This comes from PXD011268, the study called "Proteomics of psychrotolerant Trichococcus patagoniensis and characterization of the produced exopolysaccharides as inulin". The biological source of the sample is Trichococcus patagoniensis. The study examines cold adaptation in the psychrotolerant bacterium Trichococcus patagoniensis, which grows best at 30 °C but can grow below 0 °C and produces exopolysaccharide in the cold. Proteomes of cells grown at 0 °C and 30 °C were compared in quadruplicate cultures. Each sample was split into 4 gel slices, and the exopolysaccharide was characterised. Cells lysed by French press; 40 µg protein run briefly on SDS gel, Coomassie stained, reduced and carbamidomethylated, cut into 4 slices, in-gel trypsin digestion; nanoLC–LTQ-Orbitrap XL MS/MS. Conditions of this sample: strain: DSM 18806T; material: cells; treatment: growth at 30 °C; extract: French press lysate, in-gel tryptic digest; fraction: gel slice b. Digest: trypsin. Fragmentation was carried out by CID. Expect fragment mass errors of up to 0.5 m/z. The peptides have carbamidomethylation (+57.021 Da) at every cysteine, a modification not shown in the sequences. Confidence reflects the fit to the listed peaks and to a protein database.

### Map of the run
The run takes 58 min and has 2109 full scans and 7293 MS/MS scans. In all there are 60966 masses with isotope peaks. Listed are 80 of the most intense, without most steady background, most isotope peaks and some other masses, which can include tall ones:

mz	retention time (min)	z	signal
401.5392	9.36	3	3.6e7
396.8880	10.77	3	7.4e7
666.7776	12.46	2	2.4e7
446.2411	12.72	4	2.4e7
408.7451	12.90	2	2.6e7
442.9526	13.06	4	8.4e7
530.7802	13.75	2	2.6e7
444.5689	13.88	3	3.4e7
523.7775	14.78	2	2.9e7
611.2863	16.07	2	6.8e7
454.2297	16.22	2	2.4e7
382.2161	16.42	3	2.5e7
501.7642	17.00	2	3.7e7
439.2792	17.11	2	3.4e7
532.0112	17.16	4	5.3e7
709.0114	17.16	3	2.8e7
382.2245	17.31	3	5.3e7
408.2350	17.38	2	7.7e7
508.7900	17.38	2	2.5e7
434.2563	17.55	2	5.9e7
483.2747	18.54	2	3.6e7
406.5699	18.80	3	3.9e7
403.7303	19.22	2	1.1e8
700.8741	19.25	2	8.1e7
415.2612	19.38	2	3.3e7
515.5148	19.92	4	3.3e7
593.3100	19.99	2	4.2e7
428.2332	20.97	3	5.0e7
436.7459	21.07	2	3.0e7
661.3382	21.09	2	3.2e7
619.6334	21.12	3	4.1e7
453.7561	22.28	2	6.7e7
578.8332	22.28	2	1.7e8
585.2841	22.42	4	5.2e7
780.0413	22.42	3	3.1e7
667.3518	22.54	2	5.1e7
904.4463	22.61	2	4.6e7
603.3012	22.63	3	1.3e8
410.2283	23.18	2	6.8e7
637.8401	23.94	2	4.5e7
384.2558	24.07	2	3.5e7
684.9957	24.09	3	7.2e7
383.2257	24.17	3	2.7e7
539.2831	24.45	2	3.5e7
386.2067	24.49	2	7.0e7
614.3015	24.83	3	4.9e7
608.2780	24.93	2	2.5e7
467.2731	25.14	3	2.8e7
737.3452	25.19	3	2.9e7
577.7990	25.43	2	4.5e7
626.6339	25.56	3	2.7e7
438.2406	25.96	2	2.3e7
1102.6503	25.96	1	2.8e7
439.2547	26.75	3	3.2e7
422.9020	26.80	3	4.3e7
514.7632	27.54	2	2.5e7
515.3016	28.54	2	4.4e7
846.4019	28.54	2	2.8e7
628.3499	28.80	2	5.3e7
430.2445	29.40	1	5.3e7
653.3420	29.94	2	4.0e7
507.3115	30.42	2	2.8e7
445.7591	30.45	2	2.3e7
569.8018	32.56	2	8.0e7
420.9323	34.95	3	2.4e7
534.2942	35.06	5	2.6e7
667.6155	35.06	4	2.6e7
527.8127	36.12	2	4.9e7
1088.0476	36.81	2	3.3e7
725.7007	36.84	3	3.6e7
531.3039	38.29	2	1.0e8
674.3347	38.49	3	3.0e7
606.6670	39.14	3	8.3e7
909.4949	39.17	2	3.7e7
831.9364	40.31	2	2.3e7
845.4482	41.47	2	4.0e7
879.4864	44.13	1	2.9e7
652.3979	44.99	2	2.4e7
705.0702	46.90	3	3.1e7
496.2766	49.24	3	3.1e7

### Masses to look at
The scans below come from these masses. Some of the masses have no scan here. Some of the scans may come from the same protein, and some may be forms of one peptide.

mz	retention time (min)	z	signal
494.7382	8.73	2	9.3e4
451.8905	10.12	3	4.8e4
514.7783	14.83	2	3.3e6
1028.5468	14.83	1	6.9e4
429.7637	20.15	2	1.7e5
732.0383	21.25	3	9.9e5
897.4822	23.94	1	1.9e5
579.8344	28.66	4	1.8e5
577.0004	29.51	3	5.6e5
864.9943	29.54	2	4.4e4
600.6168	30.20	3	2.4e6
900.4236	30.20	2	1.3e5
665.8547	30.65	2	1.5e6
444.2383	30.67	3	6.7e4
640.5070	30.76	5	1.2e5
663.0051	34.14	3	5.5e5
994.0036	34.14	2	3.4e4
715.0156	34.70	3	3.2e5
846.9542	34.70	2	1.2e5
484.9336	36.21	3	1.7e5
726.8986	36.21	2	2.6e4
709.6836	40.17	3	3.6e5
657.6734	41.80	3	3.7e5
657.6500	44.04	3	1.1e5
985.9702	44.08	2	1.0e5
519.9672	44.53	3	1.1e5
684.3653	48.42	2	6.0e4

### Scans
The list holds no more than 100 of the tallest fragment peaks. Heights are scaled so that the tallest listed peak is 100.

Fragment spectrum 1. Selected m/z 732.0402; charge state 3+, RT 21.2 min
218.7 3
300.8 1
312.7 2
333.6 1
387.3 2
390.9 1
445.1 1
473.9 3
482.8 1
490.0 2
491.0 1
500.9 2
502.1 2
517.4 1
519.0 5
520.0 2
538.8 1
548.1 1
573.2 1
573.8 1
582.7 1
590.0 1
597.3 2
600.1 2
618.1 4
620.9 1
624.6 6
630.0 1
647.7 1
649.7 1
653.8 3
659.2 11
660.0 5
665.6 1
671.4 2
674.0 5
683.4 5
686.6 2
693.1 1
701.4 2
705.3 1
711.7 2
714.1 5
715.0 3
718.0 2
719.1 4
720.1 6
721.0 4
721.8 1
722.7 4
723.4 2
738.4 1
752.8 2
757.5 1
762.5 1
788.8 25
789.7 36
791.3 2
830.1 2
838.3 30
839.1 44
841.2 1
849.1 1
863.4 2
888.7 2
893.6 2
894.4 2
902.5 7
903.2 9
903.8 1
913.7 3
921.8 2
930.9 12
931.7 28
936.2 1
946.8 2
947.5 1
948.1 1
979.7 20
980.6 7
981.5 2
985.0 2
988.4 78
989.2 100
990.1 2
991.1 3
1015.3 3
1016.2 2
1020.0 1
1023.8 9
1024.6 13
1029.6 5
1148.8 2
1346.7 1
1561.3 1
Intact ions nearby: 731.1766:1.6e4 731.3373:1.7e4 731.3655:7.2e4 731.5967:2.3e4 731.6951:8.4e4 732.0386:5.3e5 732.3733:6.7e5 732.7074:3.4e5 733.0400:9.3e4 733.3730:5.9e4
Peak annotations: 473.9 y8 2+, 624.6 y11 2+, 674.0 y12 2+, 788.8 y14 2+, 838.3 y15 2+, 902.5 y16 2+, 930.9 y17 2+, 988.4 y18 2+, 1023.8 y19 2+, 618.1 b6, 719.1 b7, 893.6 y16-H2O 2+, 979.7 y18-H2O 2+
Candidate: FADGQVTEVTAEKGEDTIKR
How sure: 0.99

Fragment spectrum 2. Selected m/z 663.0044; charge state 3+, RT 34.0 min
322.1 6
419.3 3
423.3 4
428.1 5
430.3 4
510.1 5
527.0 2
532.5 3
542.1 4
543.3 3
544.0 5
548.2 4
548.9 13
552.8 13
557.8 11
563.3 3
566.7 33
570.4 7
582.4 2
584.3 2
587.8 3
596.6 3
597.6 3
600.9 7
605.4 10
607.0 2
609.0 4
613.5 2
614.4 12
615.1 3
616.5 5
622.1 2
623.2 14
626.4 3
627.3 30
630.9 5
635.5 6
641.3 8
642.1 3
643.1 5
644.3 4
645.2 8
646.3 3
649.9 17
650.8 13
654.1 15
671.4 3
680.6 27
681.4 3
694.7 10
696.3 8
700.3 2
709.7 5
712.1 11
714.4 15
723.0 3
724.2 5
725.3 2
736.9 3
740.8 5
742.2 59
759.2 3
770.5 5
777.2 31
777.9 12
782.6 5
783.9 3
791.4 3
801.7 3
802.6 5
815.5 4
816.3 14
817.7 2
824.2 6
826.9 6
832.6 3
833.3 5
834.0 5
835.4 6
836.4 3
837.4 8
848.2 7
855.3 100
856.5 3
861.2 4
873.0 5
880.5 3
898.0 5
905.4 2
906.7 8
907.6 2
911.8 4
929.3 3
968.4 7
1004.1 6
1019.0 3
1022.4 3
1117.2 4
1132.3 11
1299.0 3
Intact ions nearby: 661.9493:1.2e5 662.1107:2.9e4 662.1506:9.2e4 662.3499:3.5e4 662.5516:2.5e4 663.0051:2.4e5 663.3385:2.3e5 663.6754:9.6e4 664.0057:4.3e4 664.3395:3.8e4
Peak annotations: 322.1 y2, 627.3 y5, 742.2 y6, 855.3 y7, 968.4 y8, 777.2 b7, 905.4 b9, 1132.3 b11, 566.7 b11 2+, 623.2 b12 2+, 680.6 b13 2+, 906.7 b17 2+, 557.8 b11-H2O 2+, 614.4 b6 or b12-H2O 2+
Candidate: STKPLSYAGNIIDGM(ox)TFR
How sure: 0.99

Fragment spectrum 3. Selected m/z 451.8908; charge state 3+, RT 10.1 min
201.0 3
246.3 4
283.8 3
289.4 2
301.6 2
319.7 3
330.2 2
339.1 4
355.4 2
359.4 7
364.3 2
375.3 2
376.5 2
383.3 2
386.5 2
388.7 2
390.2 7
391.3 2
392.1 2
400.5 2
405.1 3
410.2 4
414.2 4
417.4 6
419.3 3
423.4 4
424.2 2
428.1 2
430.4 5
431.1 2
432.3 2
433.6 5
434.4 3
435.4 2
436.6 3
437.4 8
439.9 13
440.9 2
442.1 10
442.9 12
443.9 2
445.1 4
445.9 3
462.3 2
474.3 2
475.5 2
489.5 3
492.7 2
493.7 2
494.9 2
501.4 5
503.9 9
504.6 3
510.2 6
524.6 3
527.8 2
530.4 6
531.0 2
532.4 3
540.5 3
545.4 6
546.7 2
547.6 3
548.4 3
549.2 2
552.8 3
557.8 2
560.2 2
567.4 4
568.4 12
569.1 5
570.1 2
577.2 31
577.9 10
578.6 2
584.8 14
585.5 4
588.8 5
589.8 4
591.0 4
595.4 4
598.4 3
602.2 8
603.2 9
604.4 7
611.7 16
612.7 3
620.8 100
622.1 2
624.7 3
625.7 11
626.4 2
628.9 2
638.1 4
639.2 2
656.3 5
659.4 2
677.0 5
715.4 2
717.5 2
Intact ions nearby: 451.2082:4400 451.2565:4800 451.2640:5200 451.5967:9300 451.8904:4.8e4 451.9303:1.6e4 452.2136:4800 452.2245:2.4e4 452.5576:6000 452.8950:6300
Peak annotations: 390.2 y3, 548.4 y5, 503.9 y9 2+, 577.2 y10 2+, 620.8 y11 2+, 568.4 y10-H2O 2+, 391.3 y3 13C
Candidate: ISM(ox)TEVEGTKDK
How sure: 0.99

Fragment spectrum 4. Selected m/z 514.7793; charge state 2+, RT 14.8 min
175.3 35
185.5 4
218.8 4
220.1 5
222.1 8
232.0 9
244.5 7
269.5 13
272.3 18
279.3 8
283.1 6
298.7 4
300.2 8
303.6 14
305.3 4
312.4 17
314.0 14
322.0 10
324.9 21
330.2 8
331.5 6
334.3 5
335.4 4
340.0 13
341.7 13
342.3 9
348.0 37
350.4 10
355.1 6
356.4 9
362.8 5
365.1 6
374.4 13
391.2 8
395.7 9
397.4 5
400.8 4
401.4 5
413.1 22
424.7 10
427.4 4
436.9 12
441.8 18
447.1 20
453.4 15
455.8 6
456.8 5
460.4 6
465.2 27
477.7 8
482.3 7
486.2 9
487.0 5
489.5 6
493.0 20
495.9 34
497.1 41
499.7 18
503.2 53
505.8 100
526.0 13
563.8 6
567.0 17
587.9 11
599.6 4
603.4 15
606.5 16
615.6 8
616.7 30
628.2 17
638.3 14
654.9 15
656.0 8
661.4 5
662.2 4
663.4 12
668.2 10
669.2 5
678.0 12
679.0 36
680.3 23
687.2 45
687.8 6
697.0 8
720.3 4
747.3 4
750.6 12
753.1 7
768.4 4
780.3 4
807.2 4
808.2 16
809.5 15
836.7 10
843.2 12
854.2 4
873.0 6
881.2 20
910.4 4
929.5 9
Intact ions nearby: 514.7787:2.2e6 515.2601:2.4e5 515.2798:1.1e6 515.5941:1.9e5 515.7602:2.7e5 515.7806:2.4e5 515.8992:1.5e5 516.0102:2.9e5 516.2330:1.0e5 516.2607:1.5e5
Peak annotations: 175.3 y1, 374.4 y3, 503.2 y4, 687.2 y6, 342.3 b4, 413.1 b5, 526.0 b6, 486.2 y4-NH3, 768.4 y7-H2O, 638.3 b7-NH3, 314.0 a4, 505.8 precursor-H2O 2+
Candidate: ANGVALEAQR
How sure: 0.99

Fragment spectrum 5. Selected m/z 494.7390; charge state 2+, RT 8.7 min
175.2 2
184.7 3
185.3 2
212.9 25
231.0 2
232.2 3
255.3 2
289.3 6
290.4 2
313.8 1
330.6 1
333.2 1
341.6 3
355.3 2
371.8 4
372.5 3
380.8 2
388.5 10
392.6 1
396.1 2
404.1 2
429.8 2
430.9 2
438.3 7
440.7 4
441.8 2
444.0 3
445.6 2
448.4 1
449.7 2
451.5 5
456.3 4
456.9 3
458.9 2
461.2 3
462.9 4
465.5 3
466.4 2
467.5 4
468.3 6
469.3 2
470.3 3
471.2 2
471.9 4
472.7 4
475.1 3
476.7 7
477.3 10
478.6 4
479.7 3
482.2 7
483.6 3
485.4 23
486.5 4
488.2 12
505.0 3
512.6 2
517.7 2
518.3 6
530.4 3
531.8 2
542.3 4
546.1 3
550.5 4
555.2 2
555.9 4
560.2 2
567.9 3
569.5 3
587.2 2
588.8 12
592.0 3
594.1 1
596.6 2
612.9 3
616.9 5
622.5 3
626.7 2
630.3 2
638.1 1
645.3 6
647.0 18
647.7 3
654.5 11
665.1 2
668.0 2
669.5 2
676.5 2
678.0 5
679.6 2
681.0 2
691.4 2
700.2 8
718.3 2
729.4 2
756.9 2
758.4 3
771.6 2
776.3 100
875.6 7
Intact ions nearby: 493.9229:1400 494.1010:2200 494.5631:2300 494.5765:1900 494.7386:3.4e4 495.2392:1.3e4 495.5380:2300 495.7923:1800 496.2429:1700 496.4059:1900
Peak annotations: 232.2 y2, 404.1 y4, 647.0 y6, 776.3 y7, 388.5 y7 2+, 212.9 b2, 700.2 b6, 758.4 y7-H2O, 485.4 precursor-H2O 2+
Candidate: LVEENDGGR
How sure: 0.99

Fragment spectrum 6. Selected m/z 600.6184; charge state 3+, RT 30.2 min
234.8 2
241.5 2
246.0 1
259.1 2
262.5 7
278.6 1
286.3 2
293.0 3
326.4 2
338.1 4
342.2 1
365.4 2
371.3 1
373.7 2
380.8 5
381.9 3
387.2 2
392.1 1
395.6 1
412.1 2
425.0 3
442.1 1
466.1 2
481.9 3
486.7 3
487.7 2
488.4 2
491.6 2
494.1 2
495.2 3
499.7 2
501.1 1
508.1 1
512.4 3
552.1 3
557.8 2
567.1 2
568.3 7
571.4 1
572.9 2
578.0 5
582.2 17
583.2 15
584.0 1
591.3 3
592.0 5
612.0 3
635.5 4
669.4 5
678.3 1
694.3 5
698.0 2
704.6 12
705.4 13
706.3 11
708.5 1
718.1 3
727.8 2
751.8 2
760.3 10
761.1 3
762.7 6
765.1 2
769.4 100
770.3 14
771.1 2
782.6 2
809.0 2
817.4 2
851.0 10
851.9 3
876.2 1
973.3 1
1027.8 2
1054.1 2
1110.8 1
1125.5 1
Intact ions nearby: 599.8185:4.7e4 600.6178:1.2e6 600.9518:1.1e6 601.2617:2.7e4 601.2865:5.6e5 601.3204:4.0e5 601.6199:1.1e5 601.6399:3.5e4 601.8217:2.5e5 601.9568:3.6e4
Peak annotations: 512.4 y4, 612.0 y11 2+, 669.4 y12 2+, 769.4 y14 2+, 851.0 y15 2+, 495.2 y4-NH3, 760.3 y14-H2O 2+, 704.6 y13 2+ or b13-H2O 2+
Candidate: VYEADPVAAWDAHEAR
How sure: 0.99

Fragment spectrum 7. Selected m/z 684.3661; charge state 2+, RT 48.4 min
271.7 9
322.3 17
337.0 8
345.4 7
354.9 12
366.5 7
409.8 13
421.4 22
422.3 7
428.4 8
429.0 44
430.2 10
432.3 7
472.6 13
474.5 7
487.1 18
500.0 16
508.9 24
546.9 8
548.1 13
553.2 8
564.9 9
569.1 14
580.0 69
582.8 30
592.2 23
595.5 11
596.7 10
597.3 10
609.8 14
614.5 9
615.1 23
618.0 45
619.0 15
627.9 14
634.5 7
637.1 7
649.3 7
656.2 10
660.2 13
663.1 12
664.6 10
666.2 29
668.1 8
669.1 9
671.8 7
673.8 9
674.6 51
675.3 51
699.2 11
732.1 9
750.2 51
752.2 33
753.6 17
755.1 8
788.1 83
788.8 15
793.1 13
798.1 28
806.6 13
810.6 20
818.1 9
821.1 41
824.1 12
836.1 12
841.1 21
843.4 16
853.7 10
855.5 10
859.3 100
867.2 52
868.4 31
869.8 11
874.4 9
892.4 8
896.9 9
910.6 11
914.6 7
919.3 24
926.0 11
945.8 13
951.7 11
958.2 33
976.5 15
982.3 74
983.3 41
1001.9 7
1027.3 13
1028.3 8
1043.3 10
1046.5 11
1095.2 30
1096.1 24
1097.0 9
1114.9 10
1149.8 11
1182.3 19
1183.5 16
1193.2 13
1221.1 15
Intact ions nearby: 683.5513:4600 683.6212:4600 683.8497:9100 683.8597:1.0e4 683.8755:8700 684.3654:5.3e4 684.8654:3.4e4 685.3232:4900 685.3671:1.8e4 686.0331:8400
Peak annotations: 546.9 y5, 618.0 y6, 788.1 y8, 859.3 y9, 958.2 y10, 553.2 y11 2+, 409.8 b3, 508.9 b4, 580.0 b5, 637.1 b6, 750.2 b7, 821.1 b8, 732.1 b7-H2O, 675.3 precursor-H2O 2+
Candidate: DFFVAGLADTLAK
How sure: 0.99

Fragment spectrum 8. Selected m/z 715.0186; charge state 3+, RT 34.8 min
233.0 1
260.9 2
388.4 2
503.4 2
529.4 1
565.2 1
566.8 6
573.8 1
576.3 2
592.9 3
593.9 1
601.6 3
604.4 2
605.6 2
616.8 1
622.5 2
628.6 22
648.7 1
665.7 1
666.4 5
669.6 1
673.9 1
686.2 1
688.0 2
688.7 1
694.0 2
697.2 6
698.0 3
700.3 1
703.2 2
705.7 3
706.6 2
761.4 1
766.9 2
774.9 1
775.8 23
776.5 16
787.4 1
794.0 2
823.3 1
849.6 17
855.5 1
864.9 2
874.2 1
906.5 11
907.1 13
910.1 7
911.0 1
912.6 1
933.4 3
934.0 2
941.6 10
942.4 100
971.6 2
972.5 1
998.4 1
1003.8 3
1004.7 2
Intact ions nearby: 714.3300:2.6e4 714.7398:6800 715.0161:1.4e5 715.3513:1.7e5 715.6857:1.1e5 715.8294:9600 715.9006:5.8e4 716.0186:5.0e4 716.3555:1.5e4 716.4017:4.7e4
Peak annotations: 849.6 y14 2+, 942.4 y16 2+, 628.6 y16 3+, 260.9 b2, 907.1 b16 2+, 775.8 y13 2+ or b14 2+
Candidate: FIANM(ox)PTEEVFSAPDFRR
How sure: 0.90

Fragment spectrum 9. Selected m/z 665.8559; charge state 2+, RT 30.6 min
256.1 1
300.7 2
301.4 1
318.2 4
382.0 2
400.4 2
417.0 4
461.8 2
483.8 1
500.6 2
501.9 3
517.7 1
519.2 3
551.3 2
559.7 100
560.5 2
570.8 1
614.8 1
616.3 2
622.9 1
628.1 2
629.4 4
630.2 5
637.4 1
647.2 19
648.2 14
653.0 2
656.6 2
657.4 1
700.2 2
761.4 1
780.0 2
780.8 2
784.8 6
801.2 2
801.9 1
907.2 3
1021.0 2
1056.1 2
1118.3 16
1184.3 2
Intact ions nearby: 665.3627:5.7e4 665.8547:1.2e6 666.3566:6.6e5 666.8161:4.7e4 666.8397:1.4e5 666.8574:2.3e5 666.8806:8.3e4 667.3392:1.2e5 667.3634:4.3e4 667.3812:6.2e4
Peak annotations: 907.2 y7, 1118.3 y9, 559.7 y9 2+, 801.2 a7, 656.6 precursor-H2O 2+
Candidate: VLPNFEENLQK
How sure: 0.99

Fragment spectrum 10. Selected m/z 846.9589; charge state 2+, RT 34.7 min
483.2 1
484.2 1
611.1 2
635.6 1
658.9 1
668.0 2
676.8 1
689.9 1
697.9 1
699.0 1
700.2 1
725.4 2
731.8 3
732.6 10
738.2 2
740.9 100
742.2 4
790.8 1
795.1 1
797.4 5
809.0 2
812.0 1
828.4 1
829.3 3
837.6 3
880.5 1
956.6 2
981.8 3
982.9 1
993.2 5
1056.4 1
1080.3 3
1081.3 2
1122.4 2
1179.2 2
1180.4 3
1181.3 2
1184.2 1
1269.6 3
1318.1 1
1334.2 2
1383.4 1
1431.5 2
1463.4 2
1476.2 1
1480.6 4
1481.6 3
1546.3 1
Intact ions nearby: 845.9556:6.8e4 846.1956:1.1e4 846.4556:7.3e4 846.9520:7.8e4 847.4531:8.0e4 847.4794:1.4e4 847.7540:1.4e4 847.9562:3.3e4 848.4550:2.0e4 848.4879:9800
Against scan 9, the neutral mass is about 362.21 Da heavier. Moved by the same mass, divided by the ion's charge: that scan's y7 to 1269.6 (y10 here), y9 to 1480.6 (y12 here), y9 2+ to 740.9 (y12 2+ here).
Peak annotations: 993.2 y8, 1122.4 y9, 1269.6 y10, 1480.6 y12, 740.9 y12 2+, 797.4 y13 2+, 829.3 b7, 1463.4 y12-NH3, 731.8 y12-H2O 2+, 732.6 y12-NH3 2+ or y6-H2O, 1481.6 y12 13C
Candidate: VLPNFEENLQKYAK
How sure: 0.99

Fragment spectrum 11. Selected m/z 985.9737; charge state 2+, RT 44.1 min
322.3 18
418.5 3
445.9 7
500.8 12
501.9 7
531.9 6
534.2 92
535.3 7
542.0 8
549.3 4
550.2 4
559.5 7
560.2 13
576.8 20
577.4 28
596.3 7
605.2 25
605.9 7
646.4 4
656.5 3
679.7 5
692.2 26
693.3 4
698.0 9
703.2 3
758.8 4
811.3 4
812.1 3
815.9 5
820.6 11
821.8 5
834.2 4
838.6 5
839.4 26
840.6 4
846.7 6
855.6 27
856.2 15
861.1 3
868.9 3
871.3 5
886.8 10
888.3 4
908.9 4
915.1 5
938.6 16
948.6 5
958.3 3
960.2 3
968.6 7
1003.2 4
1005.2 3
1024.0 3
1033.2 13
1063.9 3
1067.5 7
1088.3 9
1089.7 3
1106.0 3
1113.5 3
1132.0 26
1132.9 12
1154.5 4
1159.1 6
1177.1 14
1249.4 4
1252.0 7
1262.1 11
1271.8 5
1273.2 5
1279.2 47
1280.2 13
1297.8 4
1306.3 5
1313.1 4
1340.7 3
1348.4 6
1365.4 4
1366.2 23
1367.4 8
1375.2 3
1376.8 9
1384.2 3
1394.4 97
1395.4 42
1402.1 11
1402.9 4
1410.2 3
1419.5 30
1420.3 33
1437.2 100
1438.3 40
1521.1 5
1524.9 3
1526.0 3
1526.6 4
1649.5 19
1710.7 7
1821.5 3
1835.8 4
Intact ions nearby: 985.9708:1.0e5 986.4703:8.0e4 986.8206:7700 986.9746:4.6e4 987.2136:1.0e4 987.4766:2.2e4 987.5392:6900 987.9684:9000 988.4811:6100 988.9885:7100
Peak annotations: 322.3 y2, 534.2 y4, 605.2 y5, 692.2 y6, 839.4 y7, 938.6 y8, 1067.5 y9, 1394.4 y12, 698.0 y12 2+, 820.6 y14 2+, 1710.7 y15, 856.2 y15 2+, 577.4 b5, 1033.2 b9, 1279.2 b11, 1649.5 b15, 560.2 b5-NH3, 1348.4 b12-H2O, 1419.5 b13-H2O, 549.3 a5, 646.4 a6, 535.3 y4 13C, 693.3 y6 13C, 840.6 y7 13C, 1280.2 b11 13C, 1395.4 y12 13C
Candidate: FIANMPTEEVFSAPDFR
How sure: 0.99

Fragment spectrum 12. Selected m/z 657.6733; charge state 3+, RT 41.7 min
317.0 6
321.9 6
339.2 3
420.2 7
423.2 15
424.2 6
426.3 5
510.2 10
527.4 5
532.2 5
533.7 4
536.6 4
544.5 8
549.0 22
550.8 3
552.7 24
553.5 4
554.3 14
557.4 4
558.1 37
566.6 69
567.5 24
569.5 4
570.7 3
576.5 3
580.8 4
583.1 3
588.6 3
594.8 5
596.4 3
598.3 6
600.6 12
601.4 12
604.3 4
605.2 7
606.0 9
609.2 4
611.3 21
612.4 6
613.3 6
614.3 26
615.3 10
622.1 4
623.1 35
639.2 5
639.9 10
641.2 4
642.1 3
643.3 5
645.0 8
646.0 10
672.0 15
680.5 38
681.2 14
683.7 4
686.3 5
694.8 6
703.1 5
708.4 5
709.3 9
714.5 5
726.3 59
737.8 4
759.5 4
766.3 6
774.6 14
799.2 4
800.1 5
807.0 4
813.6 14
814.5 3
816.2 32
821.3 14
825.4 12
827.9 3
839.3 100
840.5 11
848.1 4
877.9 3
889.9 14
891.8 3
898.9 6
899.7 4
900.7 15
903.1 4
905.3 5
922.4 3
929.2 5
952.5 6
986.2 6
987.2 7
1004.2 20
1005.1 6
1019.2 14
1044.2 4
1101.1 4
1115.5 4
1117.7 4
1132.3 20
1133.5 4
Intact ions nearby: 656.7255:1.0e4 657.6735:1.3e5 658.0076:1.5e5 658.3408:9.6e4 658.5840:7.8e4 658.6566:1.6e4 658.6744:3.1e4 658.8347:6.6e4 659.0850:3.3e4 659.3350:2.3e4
Against scan 2, this peptide measures about 15.99 Da lighter. Shared peaks include that scan's b11 2+, b12 2+ and b13 2+. Shifted by that mass, divided by the ion's charge: scan 2's b17 2+ to 898.9, y5 to 611.3, y6 to 726.3, y7 to 839.3, y8 to 952.5.
Peak annotations: 423.2 y3, 554.3 y4, 611.3 y5, 726.3 y6, 839.3 y7, 952.5 y8, 533.7 y9 2+, 827.9 y15 2+, 614.3 b6, 566.6 b11 2+, 623.1 b12 2+, 680.5 b13 2+, 825.4 b16 2+, 898.9 b17 2+, 821.3 y7-H2O, 596.4 b6-H2O, 672.0 b13-H2O 2+, 889.9 b17-H2O 2+, 510.2 b10 2+ or b5-NH3, 709.3 b14 2+ or y6-NH3, 424.2 y3 13C, 612.4 y5 13C, 615.3 b6 13C, 840.5 y7 13C
Candidate: STKPLSYAGNIIDGMTFR
How sure: 0.99

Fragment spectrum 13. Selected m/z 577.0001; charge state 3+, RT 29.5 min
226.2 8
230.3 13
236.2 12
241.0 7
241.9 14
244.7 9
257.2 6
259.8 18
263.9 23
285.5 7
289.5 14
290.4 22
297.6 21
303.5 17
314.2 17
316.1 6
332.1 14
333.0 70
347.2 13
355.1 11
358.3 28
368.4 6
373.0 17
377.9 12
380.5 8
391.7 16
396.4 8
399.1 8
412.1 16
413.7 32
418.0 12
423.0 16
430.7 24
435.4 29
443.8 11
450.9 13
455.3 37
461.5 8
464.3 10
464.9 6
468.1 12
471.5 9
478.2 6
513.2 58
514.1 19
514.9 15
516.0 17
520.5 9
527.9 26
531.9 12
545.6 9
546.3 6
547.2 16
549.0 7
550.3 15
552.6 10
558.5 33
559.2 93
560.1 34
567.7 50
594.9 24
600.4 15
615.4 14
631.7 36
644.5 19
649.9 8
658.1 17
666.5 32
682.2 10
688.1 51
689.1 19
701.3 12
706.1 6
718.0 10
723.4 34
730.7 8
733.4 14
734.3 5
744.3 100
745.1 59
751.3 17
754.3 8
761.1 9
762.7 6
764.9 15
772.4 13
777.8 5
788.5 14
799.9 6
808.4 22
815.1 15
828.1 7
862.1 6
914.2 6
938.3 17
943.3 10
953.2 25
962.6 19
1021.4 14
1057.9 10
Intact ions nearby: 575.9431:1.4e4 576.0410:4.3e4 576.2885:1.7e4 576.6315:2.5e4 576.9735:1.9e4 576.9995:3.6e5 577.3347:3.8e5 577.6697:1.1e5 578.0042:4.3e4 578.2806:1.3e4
Peak annotations: 552.6 y11 2+, 631.7 y13 2+, 688.1 y14 2+, 744.3 y15 2+, 808.4 y16 2+, 355.1 b3, 377.9 b7 2+, 706.1 b14 2+
Candidate: IQLIGTKLTSGQGIGDK
How sure: 0.95

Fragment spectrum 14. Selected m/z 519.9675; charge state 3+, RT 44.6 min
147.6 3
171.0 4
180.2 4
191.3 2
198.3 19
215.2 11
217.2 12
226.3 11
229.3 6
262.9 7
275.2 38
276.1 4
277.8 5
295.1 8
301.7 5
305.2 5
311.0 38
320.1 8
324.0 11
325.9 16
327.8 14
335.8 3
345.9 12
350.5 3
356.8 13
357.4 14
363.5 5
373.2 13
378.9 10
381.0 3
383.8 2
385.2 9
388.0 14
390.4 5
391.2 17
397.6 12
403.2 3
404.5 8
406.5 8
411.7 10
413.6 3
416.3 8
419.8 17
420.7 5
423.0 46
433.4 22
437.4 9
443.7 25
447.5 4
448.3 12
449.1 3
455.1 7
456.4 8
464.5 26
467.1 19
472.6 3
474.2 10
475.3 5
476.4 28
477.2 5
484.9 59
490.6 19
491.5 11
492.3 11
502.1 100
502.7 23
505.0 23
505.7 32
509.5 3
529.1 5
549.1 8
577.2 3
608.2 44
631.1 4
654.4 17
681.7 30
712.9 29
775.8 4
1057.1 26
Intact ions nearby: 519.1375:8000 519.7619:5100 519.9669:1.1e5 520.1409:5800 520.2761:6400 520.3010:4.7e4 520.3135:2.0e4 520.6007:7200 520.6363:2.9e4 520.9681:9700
Peak annotations: 502.1 y4, 423.0 y7 2+, 357.4 b7 2+, 464.5 b9 2+
Candidate: RASDVLAITEILEK
How sure: 0.80

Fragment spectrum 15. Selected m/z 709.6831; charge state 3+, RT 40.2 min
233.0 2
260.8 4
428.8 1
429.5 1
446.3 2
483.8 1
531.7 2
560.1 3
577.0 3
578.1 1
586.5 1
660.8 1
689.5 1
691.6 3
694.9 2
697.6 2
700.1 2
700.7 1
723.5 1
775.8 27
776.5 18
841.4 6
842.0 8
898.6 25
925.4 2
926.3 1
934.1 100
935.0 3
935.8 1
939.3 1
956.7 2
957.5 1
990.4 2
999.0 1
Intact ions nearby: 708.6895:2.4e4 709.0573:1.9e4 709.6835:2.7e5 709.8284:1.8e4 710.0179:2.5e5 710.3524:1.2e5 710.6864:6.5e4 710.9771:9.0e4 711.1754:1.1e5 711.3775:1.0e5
Relative to scan 8, this peptide measures about 16.01 Da lighter. The peaks in common include that scan's b2. Moved by the same mass, divided by the ion's charge: scan 8's y14 2+ to 841.4, y16 2+ to 934.1.
Peak annotations: 775.8 y13 2+, 841.4 y14 2+, 898.6 y15 2+, 934.1 y16 2+, 260.8 b2, 577.0 b5, 560.1 b5-NH3, 233.0 a2, 578.1 b5 13C
Candidate: FIANMPTEEVFSAPDFRR
How sure: 0.90

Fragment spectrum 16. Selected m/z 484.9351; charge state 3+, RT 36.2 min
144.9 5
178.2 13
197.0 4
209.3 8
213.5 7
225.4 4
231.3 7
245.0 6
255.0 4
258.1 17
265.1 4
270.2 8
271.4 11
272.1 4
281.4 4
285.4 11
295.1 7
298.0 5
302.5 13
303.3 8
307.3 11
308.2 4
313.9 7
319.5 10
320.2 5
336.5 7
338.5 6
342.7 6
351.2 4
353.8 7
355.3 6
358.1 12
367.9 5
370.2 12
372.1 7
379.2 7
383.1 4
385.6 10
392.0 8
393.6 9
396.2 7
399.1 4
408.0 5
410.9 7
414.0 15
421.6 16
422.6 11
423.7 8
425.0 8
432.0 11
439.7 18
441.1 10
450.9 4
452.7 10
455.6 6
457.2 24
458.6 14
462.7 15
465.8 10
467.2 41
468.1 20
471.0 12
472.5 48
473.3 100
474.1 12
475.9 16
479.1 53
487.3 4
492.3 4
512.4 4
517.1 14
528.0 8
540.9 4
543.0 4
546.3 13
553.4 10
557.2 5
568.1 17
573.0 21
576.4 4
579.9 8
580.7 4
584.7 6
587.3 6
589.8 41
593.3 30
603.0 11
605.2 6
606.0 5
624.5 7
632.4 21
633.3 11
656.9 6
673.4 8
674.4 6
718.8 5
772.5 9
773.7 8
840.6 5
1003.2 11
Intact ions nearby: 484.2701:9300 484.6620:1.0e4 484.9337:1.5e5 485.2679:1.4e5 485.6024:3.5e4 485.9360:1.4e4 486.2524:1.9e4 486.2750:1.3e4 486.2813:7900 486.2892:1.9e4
Peak annotations: 632.4 y5, 421.6 y7 2+, 472.5 y8 2+, 546.3 y9 2+, 589.8 y10 2+, 258.1 b2-H2O, 492.3 b4-H2O, 593.3 b5-H2O, 479.1 precursor-H2O 3+, 633.3 y5 13C
Candidate: QFSFTPLSIEKR
How sure: 0.98

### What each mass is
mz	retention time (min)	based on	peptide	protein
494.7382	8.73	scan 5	LVEENDGGR	PepS aminopeptidase (A0A2T5IK37)
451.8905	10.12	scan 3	ISM(ox)TEVEGTKDK	Pyruvate kinase (A0A2T5ILI6)
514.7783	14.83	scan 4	ANGVALEAQR	PepS aminopeptidase (A0A2T5IK37)
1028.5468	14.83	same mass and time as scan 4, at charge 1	ANGVALEAQR	PepS aminopeptidase (A0A2T5IK37)
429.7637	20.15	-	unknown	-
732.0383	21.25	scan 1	FADGQVTEVTAEKGEDTIKR	PepS aminopeptidase (A0A2T5IK37)
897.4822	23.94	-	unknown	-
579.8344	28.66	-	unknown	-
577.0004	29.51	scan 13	IQLIGTKLTSGQGIGDK	Pyruvate kinase (A0A2T5ILI6)
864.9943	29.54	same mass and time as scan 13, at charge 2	IQLIGTKLTSGQGIGDK	Pyruvate kinase (A0A2T5ILI6)
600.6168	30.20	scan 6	VYEADPVAAWDAHEAR	PepS aminopeptidase (A0A2T5IK37)
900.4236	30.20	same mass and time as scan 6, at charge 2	VYEADPVAAWDAHEAR	PepS aminopeptidase (A0A2T5IK37)
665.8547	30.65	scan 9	VLPNFEENLQK	PepS aminopeptidase (A0A2T5IK37)
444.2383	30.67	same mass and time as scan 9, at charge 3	VLPNFEENLQK	PepS aminopeptidase (A0A2T5IK37)
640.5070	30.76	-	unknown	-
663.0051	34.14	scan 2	STKPLSYAGNIIDGM(ox)TFR	PepS aminopeptidase (A0A2T5IK37)
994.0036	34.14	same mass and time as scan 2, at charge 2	STKPLSYAGNIIDGM(ox)TFR	PepS aminopeptidase (A0A2T5IK37)
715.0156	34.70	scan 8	FIANM(ox)PTEEVFSAPDFRR	PepS aminopeptidase (A0A2T5IK37)
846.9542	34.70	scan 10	VLPNFEENLQKYAK	PepS aminopeptidase (A0A2T5IK37)
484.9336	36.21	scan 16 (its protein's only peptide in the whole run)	QFSFTPLSIEKR	Phytoene dehydrogenase-like protein (A0A2T5IMA4) (rests on one peptide)
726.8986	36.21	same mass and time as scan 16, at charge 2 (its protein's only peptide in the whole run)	QFSFTPLSIEKR	Phytoene dehydrogenase-like protein (A0A2T5IMA4) (rests on one peptide)
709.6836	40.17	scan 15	FIANMPTEEVFSAPDFRR	PepS aminopeptidase (A0A2T5IK37)
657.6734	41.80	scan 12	STKPLSYAGNIIDGMTFR	PepS aminopeptidase (A0A2T5IK37)
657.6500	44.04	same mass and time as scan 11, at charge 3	FIANMPTEEVFSAPDFR	PepS aminopeptidase (A0A2T5IK37)
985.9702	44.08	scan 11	FIANMPTEEVFSAPDFR	PepS aminopeptidase (A0A2T5IK37)
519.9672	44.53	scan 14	RASDVLAITEILEK (uncertain)	Pyruvate kinase (A0A2T5ILI6), if the peptide is right
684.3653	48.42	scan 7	DFFVAGLADTLAK	Putative oxidoreductase (A0A2T5IN10)

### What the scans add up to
- Scans 1, 2, 4, 5, 6, 8, 9, 10, 11, 12 and 15: 9 peptides of PepS aminopeptidase (C8U37_11095, A0A2T5IK37). These scans cover residues 2-15, 125-134, 182-197, 246-263 and 270-316 of its 414 residues.
- Scans 3 and 13: 2 peptides of Pyruvate kinase (C8U37_10753, A0A2T5ILI6). These scans cover residues 92-103 and 469-485 of its 585 residues. Scan 14 may belong here too.